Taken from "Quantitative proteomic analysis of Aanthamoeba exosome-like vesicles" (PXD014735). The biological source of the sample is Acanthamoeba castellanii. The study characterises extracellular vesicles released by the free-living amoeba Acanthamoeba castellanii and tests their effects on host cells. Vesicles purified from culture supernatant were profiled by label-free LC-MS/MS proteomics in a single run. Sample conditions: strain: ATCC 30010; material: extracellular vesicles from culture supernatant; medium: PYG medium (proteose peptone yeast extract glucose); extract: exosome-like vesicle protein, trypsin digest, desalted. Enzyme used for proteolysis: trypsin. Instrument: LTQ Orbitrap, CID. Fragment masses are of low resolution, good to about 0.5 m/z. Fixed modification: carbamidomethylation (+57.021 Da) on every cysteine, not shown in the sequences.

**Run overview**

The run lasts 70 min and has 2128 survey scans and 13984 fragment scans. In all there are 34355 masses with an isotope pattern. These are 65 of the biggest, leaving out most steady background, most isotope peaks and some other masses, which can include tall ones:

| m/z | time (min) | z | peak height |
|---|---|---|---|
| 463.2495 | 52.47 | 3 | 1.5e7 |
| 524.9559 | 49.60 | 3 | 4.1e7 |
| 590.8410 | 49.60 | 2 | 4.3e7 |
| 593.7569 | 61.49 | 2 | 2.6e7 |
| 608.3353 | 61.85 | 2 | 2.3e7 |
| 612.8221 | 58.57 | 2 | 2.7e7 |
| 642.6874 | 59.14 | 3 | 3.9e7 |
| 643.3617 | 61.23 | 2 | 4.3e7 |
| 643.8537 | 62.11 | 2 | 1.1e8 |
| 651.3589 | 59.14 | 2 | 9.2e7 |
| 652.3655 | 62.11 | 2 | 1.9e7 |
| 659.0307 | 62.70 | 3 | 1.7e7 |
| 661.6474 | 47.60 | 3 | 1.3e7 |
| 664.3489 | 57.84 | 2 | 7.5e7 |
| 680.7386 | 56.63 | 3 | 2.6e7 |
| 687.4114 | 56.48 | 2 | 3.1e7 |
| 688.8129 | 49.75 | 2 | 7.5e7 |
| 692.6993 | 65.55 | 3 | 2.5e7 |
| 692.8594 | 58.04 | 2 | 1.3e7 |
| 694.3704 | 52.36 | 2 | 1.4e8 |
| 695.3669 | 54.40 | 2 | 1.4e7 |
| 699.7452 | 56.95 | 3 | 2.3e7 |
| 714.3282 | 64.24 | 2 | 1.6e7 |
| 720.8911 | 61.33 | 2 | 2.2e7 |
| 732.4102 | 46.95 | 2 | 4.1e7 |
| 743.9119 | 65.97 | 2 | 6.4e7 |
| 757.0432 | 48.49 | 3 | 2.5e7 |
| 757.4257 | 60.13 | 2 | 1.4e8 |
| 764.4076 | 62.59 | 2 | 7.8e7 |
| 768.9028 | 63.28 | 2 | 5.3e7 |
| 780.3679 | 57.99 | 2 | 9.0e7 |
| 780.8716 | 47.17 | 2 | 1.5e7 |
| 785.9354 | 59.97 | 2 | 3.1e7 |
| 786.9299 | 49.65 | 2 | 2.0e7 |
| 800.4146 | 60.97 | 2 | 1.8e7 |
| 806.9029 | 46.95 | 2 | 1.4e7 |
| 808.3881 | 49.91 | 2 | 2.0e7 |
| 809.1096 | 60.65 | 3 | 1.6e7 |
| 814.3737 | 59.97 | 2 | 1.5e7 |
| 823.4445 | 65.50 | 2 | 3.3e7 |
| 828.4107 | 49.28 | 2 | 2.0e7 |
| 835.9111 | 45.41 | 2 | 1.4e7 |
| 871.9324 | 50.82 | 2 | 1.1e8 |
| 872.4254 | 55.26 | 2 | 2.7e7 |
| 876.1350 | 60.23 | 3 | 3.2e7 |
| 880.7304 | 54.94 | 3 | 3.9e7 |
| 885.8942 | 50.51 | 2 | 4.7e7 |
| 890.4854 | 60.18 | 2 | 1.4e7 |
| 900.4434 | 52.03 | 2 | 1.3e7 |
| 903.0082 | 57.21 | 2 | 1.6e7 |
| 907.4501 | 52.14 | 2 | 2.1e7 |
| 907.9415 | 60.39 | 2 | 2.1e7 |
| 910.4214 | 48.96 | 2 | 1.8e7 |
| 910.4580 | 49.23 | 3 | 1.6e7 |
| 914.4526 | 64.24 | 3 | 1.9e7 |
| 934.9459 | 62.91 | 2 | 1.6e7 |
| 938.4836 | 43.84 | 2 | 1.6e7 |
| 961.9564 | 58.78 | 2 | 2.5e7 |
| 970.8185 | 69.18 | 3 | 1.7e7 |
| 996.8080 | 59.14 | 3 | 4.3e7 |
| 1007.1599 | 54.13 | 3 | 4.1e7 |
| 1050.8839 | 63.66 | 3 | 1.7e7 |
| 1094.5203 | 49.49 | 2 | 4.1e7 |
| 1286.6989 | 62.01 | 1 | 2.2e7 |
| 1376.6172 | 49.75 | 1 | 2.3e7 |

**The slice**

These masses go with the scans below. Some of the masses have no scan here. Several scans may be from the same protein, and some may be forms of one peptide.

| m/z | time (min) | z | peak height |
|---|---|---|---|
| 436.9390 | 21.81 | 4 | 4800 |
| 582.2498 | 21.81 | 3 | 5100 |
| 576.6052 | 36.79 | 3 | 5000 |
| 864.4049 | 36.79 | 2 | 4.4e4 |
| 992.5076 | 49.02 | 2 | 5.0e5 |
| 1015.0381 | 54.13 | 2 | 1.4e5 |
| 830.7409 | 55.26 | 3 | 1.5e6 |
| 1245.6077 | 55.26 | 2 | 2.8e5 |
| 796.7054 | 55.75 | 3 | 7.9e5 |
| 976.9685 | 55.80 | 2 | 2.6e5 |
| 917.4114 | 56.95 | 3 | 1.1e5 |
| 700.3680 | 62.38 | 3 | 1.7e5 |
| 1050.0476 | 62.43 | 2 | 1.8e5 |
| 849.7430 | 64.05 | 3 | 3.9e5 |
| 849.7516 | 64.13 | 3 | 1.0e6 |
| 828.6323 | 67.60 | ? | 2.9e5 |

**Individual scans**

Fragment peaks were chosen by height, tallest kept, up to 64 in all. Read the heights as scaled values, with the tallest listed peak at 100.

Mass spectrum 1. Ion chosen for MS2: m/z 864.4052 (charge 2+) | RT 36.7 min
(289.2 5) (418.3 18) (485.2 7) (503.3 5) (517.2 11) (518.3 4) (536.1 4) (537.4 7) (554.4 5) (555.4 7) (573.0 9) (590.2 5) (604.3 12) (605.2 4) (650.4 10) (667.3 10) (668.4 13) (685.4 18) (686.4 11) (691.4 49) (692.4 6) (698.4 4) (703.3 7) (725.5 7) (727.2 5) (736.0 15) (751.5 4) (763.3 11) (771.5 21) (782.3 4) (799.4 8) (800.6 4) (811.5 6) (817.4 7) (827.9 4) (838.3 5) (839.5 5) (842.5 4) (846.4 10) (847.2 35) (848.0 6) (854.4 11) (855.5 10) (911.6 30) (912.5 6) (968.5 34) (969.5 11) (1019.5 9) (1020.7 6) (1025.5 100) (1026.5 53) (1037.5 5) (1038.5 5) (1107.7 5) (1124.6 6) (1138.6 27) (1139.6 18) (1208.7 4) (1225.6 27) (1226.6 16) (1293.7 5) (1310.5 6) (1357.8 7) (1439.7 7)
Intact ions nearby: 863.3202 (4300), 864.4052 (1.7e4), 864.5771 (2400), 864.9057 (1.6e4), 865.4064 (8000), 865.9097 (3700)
Fragment ions: 289.2 = y2, 418.3 = y3, 517.2 = y4, 604.3 = y5, 691.4 = y6, 854.4 = y7, 911.6 = y8, 968.5 = y9, 1025.5 = y10, 1138.6 = y11, 1225.6 = y12, 736.0 = y14^2, 771.5 = y15^2, 503.3 = b5, 590.2 = b6, 703.3 = b7, 817.4 = b9, 1037.5 = b11, 1124.6 = b12, 1310.5 = b14, 1439.7 = b15, 485.2 = b5-18, 685.4 = b7-18, 799.4 = b9-18, 1019.5 = b11-18, 1293.7 = b14-17, 518.3 = y4+i, 605.2 = y5+i, 692.4 = y6+i, 912.5 = y8+i, 969.5 = y9+i, 1026.5 = y10+i, 1139.6 = y11+i, 1226.6 = y12+i
Putative IDs:
#1 SVANMSLGGGYSSVENR, probability 99%

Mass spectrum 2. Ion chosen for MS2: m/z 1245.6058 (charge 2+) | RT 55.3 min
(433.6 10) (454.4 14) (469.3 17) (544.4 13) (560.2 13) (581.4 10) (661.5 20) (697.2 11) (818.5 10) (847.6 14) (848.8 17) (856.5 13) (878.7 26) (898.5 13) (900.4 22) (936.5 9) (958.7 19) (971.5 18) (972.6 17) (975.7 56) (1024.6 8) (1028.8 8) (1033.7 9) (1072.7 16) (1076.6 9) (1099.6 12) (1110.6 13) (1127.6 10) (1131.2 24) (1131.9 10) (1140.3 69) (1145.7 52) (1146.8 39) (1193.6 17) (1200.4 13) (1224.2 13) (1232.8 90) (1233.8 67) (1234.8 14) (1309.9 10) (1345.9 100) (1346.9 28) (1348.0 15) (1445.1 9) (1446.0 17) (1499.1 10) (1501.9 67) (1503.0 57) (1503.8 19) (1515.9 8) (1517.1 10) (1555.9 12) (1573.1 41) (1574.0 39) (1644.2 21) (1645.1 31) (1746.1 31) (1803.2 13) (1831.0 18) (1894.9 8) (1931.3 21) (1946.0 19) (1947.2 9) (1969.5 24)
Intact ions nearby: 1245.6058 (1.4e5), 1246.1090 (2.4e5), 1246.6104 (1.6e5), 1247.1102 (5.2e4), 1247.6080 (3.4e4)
Fragment ions: 661.5 = y6, 975.7 = y8, 1232.8 = y11, 1345.9 = y12, 1445.1 = y13, 1501.9 = y14, 1573.1 = y15, 1515.9 = b17, 958.7 = y8-17, 971.5 = b11-18, 847.6 = b9 or y7, 1145.7 = y10 or b13, 1644.2 = y16 or b18, 1233.8 = y11+i, 1346.9 = y12+i, 1503.0 = y14+i, 1574.0 = y15+i
Putative IDs:
#1 VLGCDGSGTAAGVISGIQWTAENAR, probability 99%

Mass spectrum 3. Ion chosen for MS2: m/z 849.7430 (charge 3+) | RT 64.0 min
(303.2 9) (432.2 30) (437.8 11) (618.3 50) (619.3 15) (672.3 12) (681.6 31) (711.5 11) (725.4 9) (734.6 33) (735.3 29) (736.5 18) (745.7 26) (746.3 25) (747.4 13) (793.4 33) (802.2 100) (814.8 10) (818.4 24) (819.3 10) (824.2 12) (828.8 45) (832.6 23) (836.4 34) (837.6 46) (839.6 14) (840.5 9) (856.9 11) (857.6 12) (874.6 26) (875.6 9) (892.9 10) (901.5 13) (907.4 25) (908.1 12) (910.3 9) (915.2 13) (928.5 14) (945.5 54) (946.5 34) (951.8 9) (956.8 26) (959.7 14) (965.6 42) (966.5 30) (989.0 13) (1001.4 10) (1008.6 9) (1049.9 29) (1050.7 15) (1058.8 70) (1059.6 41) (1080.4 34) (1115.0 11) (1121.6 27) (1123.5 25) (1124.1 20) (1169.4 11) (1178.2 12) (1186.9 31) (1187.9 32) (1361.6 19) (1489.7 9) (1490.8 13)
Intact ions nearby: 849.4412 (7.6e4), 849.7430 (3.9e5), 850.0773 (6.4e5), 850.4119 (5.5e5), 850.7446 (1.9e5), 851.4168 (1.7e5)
Fragment ions: 303.2 = y2, 432.2 = y3, 618.3 = y4, 746.3 = y5, 874.6 = y6, 437.8 = y6^2, 945.5 = y7, 734.6 = y12^2, 856.9 = y14^2, 907.4 = y15^2, 989.0 = y16^2, 735.3 = b6, 836.4 = b7, 1080.4 = b9, 1361.6 = b12, 681.6 = b12^2, 1489.7 = b13, 745.7 = b13^2, 802.2 = b14^2, 837.6 = b15^2, 901.5 = b16^2, 965.6 = b17^2, 928.5 = y7-17, 818.4 = b7-18, 672.3 = b12-18^2, 1178.2 = b20-18^2, 1058.8 = b18^2 or y8, 1186.9 = y9 or b20^2, 619.3 = y4+i, 747.4 = y5+i, 819.3 = b7-18+i, 875.6 = y6+i, 946.5 = y7+i
Putative IDs:
#1 HFDTAYTPFPLAQIAQQWEQR, probability 90%

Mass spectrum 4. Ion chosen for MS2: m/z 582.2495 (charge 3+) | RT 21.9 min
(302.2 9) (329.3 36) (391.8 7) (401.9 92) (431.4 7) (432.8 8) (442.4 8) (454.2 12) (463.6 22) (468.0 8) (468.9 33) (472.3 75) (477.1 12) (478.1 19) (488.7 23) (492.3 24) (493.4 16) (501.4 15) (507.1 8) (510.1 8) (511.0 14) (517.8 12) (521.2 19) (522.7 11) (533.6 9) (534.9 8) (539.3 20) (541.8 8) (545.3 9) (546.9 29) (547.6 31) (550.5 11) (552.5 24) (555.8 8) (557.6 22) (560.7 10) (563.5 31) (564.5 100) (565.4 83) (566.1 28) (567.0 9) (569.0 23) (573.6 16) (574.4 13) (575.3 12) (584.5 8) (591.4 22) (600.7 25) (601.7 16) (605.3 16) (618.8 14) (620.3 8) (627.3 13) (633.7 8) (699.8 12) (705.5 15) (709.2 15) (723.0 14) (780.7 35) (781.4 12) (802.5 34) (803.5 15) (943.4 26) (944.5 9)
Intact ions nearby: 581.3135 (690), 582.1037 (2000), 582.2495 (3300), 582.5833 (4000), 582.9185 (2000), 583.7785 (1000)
Fragment ions: 329.3 = y3, 492.3 = y4, 591.4 = y5, 705.5 = y6, 802.5 = y7, 401.9 = y7^2, 723.0 = y12^2, 780.7 = y13^2, 563.5 = y14^3, 943.4 = b8, 472.3 = b8^2, 627.3 = b11^2, 803.5 = y7+i, 944.5 = b8+i
Putative IDs:
#1 GKDCDDHDPNVYPGR, probability 99%

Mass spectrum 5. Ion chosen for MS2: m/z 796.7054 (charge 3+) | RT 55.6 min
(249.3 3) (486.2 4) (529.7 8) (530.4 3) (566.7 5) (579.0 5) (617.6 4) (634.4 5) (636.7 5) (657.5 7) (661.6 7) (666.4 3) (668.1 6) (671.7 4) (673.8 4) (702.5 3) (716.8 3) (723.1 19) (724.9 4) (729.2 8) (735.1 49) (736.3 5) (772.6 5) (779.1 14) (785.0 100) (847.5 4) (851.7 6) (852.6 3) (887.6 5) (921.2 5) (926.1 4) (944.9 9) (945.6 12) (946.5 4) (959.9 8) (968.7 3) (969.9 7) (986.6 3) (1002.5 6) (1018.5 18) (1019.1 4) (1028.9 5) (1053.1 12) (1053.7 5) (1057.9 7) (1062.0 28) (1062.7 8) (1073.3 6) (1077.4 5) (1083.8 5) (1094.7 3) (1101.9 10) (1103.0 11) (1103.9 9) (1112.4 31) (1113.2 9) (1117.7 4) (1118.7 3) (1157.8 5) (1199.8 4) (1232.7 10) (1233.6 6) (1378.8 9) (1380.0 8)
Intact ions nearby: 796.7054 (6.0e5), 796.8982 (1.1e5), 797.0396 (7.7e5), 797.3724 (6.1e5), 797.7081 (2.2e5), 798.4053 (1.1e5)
Fragment ions: 657.5 = y5, 772.6 = y6, 887.6 = y7, 1002.5 = y8, 1117.7 = y9, 1232.7 = y10, 666.4 = y11^2, 723.1 = y12^2, 1101.9 = y19^2, 735.1 = y19^3, 847.5 = b8, 1057.9 = b10, 529.7 = b10^2, 579.0 = b11^2, 1018.5 = b18^2, 1112.4 = b20^2, 249.3 = y2-18, 944.9 = b17^2 or b9, 1118.7 = y9+i, 1233.6 = y10+i
Putative IDs:
#1 ADPVVDHLPLVDDDDDRFSTF, probability 99%

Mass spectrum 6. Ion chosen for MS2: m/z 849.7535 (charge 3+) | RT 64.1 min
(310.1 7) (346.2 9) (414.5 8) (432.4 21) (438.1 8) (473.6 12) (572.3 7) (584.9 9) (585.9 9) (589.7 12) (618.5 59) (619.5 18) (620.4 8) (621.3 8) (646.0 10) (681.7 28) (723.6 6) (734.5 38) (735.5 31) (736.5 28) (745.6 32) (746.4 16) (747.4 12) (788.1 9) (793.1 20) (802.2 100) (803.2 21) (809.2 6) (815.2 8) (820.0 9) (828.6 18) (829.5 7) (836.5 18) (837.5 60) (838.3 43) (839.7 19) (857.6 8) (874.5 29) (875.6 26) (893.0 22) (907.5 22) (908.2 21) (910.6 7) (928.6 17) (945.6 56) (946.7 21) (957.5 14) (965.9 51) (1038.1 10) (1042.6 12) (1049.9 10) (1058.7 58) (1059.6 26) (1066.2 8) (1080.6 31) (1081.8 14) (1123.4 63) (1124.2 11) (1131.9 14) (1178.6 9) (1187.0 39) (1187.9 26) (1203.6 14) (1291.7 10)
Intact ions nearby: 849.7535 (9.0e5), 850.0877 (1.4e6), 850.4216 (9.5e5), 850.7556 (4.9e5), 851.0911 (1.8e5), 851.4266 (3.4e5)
The same precursor as scan 3 and at about the same time. The peaks in common include that scan's b15^2, b17^2, y3, y4, y6, y6^2, y7 and y12^2.
Fragment ions: 432.4 = y3, 618.5 = y4, 310.1 = y4^2, 874.5 = y6, 438.1 = y6^2, 945.6 = y7, 473.6 = y7^2, 734.5 = y12^2, 572.3 = b5, 836.5 = b7, 1080.6 = b9, 589.7 = b10^2, 646.0 = b11^2, 681.7 = b12^2, 745.6 = b13^2, 802.2 = b14^2, 837.5 = b15^2, 965.9 = b17^2, 1123.4 = b19^2, 1187.0 = b20^2, 414.5 = y3-18, 857.6 = y6-17, 928.6 = y7-17, 793.1 = b14-18^2, 828.6 = b15-18^2, 1058.7 = y8 or b18^2, 619.5 = y4+i, 946.7 = y7+i, 1081.8 = b9+i
Putative IDs:
#1 HFDTAYTPFPLAQIAQQWEQR, probability 99%

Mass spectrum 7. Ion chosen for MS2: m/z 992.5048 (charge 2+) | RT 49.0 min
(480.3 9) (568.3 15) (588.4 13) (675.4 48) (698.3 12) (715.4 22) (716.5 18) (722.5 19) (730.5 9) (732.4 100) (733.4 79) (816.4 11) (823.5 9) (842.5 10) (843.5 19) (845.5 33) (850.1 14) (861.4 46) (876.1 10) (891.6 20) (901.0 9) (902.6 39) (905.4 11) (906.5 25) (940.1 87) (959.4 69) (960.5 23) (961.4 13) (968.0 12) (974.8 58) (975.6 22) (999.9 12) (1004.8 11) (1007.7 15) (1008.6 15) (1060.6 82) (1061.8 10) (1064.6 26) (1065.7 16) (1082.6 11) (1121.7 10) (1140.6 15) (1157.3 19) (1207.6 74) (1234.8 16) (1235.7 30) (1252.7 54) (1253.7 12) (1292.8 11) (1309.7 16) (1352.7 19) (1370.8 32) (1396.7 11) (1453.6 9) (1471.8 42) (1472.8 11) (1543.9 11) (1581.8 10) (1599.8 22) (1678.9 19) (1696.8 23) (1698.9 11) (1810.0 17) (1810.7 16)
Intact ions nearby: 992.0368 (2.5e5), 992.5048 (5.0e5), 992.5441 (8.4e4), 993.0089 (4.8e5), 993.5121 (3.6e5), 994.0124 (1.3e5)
Fragment ions: 588.4 = y5, 675.4 = y6, 732.4 = y7, 845.5 = y8, 902.6 = y9, 959.4 = y10, 480.3 = y10^2, 1060.6 = y11, 1207.6 = y12, 1370.8 = y13, 1471.8 = y14, 1599.8 = y16, 1698.9 = y17, 850.1 = y17^2, 1082.6 = b11, 1252.7 = b13, 1309.7 = b14, 1396.7 = b15, 1581.8 = b17, 1696.8 = b18, 1810.0 = b19, 715.4 = y7-17, 1352.7 = y13-18, 891.6 = y18-18^2, 906.5 = b9-18, 1007.7 = b10-18, 1064.6 = b11-18, 1121.7 = b12-18, 1234.8 = b13-18, 1678.9 = b18-18, 960.5 = y10+i, 1065.7 = b11-18+i, 1253.7 = b13+i, 1472.8 = y14+i
Putative IDs:
#1 AITVGATYFTGGLGSGQDIR, probability 90%

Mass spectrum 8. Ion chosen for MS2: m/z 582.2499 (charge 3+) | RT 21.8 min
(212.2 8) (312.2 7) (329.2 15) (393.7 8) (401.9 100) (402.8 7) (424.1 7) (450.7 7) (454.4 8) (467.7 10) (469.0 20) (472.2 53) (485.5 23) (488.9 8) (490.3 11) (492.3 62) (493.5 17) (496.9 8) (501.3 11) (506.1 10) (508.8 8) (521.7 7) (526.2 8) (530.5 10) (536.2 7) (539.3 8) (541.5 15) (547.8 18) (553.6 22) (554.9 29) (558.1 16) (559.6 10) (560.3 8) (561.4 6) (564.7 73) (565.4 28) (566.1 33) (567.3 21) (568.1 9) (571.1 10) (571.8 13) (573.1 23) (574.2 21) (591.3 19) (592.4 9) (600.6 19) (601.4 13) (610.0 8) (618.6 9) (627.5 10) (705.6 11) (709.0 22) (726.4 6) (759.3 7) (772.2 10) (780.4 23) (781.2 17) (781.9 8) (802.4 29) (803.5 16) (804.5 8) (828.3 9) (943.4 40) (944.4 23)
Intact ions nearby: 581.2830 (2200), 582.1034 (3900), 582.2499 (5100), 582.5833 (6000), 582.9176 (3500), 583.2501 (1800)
Same precursor as scan 4 and at about the same time. Shared peaks include scan 4's b11^2, y3, y4, y5, y6, y7, y7^2 and y13^2.
Fragment ions: 329.2 = y3, 492.3 = y4, 591.3 = y5, 705.6 = y6, 802.4 = y7, 401.9 = y7^2, 780.4 = y13^2, 828.3 = b7, 943.4 = b8, 472.2 = b8^2, 627.5 = b11^2, 709.0 = b12^2, 312.2 = y3-17, 493.5 = y4+i, 592.4 = y5+i, 803.5 = y7+i, 944.4 = b8+i
Putative IDs:
#1 GKDCDDHDPNVYPGR, probability 99%

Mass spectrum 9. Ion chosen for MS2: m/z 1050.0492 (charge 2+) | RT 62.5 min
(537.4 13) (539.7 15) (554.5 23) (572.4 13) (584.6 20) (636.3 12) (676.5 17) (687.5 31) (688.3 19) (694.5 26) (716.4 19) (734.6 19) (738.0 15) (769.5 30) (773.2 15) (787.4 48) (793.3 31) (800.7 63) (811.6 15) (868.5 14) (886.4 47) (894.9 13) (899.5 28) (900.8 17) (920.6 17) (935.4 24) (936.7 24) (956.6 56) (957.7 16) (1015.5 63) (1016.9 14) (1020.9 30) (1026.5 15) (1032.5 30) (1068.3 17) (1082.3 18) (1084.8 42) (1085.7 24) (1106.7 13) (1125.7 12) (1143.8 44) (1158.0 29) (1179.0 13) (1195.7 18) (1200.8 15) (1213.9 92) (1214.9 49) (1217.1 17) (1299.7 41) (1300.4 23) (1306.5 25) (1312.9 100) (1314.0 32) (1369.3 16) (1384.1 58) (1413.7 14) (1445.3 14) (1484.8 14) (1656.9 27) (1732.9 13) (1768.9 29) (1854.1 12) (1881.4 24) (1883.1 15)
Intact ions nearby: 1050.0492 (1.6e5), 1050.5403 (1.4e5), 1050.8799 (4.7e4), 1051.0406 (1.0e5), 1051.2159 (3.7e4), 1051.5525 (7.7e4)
Fragment ions: 572.4 = y5, 687.5 = y6, 899.5 = y8, 956.6 = y9, 1084.8 = y10, 1213.9 = y11, 1312.9 = y12, 1384.1 = y13, 1484.8 = y14, 1656.9 = y16, 716.4 = b7, 787.4 = b8, 886.4 = b9, 1015.5 = b10, 1143.8 = b11, 1200.8 = b12, 1299.7 = b13, 1768.9 = b17, 554.5 = y5-18, 1195.7 = y11-18, 769.5 = b8-18, 868.5 = b9-18, 1125.7 = b11-18, 800.7 = y7 or y15^2, 957.7 = y9+i, 1085.7 = y10+i, 1214.9 = y11+i, 1314.0 = y12+i
Putative IDs:
#1 DVDLGDTAVEQGVIDQLLAK, probability 99%

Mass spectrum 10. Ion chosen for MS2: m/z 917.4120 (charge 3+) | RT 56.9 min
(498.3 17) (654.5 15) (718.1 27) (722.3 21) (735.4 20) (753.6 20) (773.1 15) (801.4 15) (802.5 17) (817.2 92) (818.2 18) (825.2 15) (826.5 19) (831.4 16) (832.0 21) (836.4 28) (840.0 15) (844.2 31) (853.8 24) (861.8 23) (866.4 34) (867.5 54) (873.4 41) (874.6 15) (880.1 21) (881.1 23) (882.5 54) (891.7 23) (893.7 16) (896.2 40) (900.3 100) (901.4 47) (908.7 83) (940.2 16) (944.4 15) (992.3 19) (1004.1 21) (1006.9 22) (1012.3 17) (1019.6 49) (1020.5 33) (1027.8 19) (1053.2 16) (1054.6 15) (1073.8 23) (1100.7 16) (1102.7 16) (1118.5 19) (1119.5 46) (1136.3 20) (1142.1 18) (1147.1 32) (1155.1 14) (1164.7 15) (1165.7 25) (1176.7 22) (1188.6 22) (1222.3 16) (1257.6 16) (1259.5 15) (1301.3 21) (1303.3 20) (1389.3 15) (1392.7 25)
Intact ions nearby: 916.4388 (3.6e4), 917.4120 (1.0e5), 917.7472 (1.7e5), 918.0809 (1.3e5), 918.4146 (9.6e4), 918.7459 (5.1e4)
Fragment ions: 873.4 = y7, 944.4 = y8, 1188.6 = y10, 817.2 = y14^2, 866.4 = y15^2, 1019.6 = b9, 1100.7 = b10-18, 1020.5 = b9+i
Putative IDs:
#1 FITTTEVNIVPDTMPFAPCGDHCQ, probability 65%
#2 something else, probability 35%

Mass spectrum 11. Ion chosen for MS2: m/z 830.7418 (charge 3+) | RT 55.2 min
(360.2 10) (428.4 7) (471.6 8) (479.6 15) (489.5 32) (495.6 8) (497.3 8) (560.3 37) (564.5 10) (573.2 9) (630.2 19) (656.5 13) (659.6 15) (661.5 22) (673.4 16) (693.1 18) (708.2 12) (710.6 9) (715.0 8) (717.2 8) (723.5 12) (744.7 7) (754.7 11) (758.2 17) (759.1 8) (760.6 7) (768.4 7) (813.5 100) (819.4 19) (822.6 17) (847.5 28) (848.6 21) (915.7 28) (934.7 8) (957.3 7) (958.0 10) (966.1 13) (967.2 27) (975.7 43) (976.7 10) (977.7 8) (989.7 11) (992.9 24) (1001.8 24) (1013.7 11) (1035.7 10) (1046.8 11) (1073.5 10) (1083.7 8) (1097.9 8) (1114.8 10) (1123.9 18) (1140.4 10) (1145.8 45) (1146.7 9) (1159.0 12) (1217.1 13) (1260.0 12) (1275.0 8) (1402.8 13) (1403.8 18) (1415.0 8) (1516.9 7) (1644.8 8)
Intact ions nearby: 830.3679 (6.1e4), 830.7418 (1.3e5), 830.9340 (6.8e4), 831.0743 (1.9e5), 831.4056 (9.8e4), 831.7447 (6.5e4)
Fragment ions: 360.2 = y3, 489.5 = y4, 560.3 = y5, 661.5 = y6, 975.7 = y8, 1145.8 = y10, 989.7 = b11, 1046.8 = b12, 630.2 = b14^2, 1402.8 = b16, 915.7 = b19^2, 966.1 = b20^2, 1001.8 = b21^2, 1159.0 = b24^2, 471.6 = y4-18, 693.1 = b16-18^2, 957.3 = b20-18^2, 992.9 = b21-18^2, 673.4 = b15^2 or y12^2, 813.5 = b18-18^2 or y16-18^2, 822.6 = y16^2 or b18^2, 847.5 = y7 or b9, 976.7 = y8+i, 1146.7 = y10+i
Putative IDs:
#1 VLGCDGSGTAAGVISGIQWTAENAR, probability 90%

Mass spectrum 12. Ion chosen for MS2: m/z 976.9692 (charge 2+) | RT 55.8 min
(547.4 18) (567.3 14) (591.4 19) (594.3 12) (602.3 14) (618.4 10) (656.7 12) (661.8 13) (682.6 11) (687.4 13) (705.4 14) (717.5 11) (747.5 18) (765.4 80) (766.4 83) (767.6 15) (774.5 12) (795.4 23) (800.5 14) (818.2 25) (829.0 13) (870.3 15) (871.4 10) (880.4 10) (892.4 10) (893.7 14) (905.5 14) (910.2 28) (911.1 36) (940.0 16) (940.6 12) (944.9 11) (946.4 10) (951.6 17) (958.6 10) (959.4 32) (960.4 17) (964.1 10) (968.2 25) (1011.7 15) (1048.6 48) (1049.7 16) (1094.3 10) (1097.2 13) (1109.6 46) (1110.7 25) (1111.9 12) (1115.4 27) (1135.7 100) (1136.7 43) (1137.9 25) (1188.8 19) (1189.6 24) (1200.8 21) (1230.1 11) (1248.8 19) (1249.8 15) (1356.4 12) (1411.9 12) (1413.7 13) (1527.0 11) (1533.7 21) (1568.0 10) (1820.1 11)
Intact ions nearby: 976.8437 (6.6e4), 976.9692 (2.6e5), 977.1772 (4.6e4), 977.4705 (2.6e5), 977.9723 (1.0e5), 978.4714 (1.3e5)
Fragment ions: 567.3 = y4, 765.4 = y6, 880.4 = y7, 1048.6 = y9, 1135.7 = y10, 1248.8 = y11, 1411.9 = y12, 1527.0 = y13, 705.4 = b6, 905.5 = b8, 1188.8 = b11, 1533.7 = b14, 747.5 = y6-18, 687.4 = b6-18, 800.5 = b7-18, 958.6 = b9-18, 968.2 = prec-18^2, 1049.7 = y9+i, 1136.7 = y10+i, 1249.8 = y11+i
Putative IDs:
#1 TPLDDYISAPDPTFSWK, probability 99%

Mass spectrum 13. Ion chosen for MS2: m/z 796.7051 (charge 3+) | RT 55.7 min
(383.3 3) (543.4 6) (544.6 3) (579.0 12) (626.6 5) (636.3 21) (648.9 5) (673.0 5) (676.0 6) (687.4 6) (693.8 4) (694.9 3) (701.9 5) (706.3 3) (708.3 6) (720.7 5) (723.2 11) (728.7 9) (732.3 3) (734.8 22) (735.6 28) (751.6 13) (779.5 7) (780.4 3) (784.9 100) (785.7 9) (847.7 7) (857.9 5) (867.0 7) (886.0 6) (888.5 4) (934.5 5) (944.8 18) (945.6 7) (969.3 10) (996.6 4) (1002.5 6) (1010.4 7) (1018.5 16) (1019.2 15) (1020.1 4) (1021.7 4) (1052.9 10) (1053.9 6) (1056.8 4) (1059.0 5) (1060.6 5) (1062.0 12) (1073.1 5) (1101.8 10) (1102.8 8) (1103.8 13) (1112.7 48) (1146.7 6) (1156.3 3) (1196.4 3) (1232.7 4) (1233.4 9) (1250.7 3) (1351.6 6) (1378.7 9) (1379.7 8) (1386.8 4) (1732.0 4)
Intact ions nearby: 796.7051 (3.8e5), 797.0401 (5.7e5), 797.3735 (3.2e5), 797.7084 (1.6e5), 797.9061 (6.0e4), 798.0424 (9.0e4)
The same precursor as scan 5 and at about the same time. The peaks in common include scan 5's b8, b11^2, y8, y10, y12^2 and y19^2.
Fragment ions: 1002.5 = y8, 1232.7 = y10, 723.2 = y12^2, 1101.8 = y19^2, 383.3 = b4, 847.7 = b8, 579.0 = b11^2, 1386.8 = b13, 751.6 = b14^2, 1732.0 = b16, 1062.0 = b19^2, 1052.9 = b19-18^2, 734.8 = b7 or y19^3, 944.8 = b9 or b17^2
Putative IDs:
#1 ADPVVDHLPLVDDDDDRFSTF, probability 99%

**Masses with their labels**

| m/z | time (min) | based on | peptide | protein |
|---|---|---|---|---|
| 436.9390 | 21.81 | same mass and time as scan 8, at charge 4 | GKDCDDHDPNVYPGR | Acyloxyacyl hydrolase (L8H4D7) |
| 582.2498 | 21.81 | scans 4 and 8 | GKDCDDHDPNVYPGR | Acyloxyacyl hydrolase (L8H4D7) |
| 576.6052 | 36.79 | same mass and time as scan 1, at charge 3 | SVANMSLGGGYSSVENR | Peptidase S8 and S53 subtilisin kexin sedolisin, putative (L8GSQ9) |
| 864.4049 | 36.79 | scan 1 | SVANMSLGGGYSSVENR | Peptidase S8 and S53 subtilisin kexin sedolisin, putative (L8GSQ9) |
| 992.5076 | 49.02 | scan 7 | AITVGATYFTGGLGSGQDIR | Peptidase S8 and S53 subtilisin kexin sedolisin, putative (L8GSQ9) |
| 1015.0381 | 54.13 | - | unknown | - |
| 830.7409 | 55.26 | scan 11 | VLGCDGSGTAAGVISGIQWTAENAR | Peptidase S8 and S53 subtilisin kexin sedolisin, putative (L8GSQ9) |
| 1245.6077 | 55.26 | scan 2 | VLGCDGSGTAAGVISGIQWTAENAR | Peptidase S8 and S53 subtilisin kexin sedolisin, putative (L8GSQ9) |
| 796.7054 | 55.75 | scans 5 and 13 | ADPVVDHLPLVDDDDDRFSTF | Acyloxyacyl hydrolase (L8H4D7) |
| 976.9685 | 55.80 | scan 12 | TPLDDYISAPDPTFSWK | PhoPQactivated pathogenicity-related protein-like protein, putative (L8H8Q5) |
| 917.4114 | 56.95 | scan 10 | FITTTEVNIVPDTMPFAPCGDHCQ (uncertain) | PhoPQactivated pathogenicity-related protein-like protein, putative (L8H8Q5), if the peptide is right |
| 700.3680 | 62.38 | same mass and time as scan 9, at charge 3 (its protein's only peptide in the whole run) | DVDLGDTAVEQGVIDQLLAK | Uncharacterized protein (L8GUI9) (rests on one peptide) |
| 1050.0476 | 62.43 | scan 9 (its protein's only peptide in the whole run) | DVDLGDTAVEQGVIDQLLAK | Uncharacterized protein (L8GUI9) (rests on one peptide) |
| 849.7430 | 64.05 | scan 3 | HFDTAYTPFPLAQIAQQWEQR | Acyloxyacyl hydrolase (L8H4D7) |
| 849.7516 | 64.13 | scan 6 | HFDTAYTPFPLAQIAQQWEQR | Acyloxyacyl hydrolase (L8H4D7) |
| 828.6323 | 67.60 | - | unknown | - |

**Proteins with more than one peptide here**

- Scans 1, 2, 7 and 11: 3 peptides of Peptidase S8 and S53 subtilisin kexin sedolisin, putative (ACA1_223330, L8GSQ9). These scans cover residues 227-251, 257-273 and 307-326 of its 423 residues.
- Scans 3, 4, 5, 6, 8 and 13: 3 peptides of Acyloxyacyl hydrolase (ACA1_113860, L8H4D7). These scans cover residues 149-169, 179-193 and 450-470 of its 530 residues.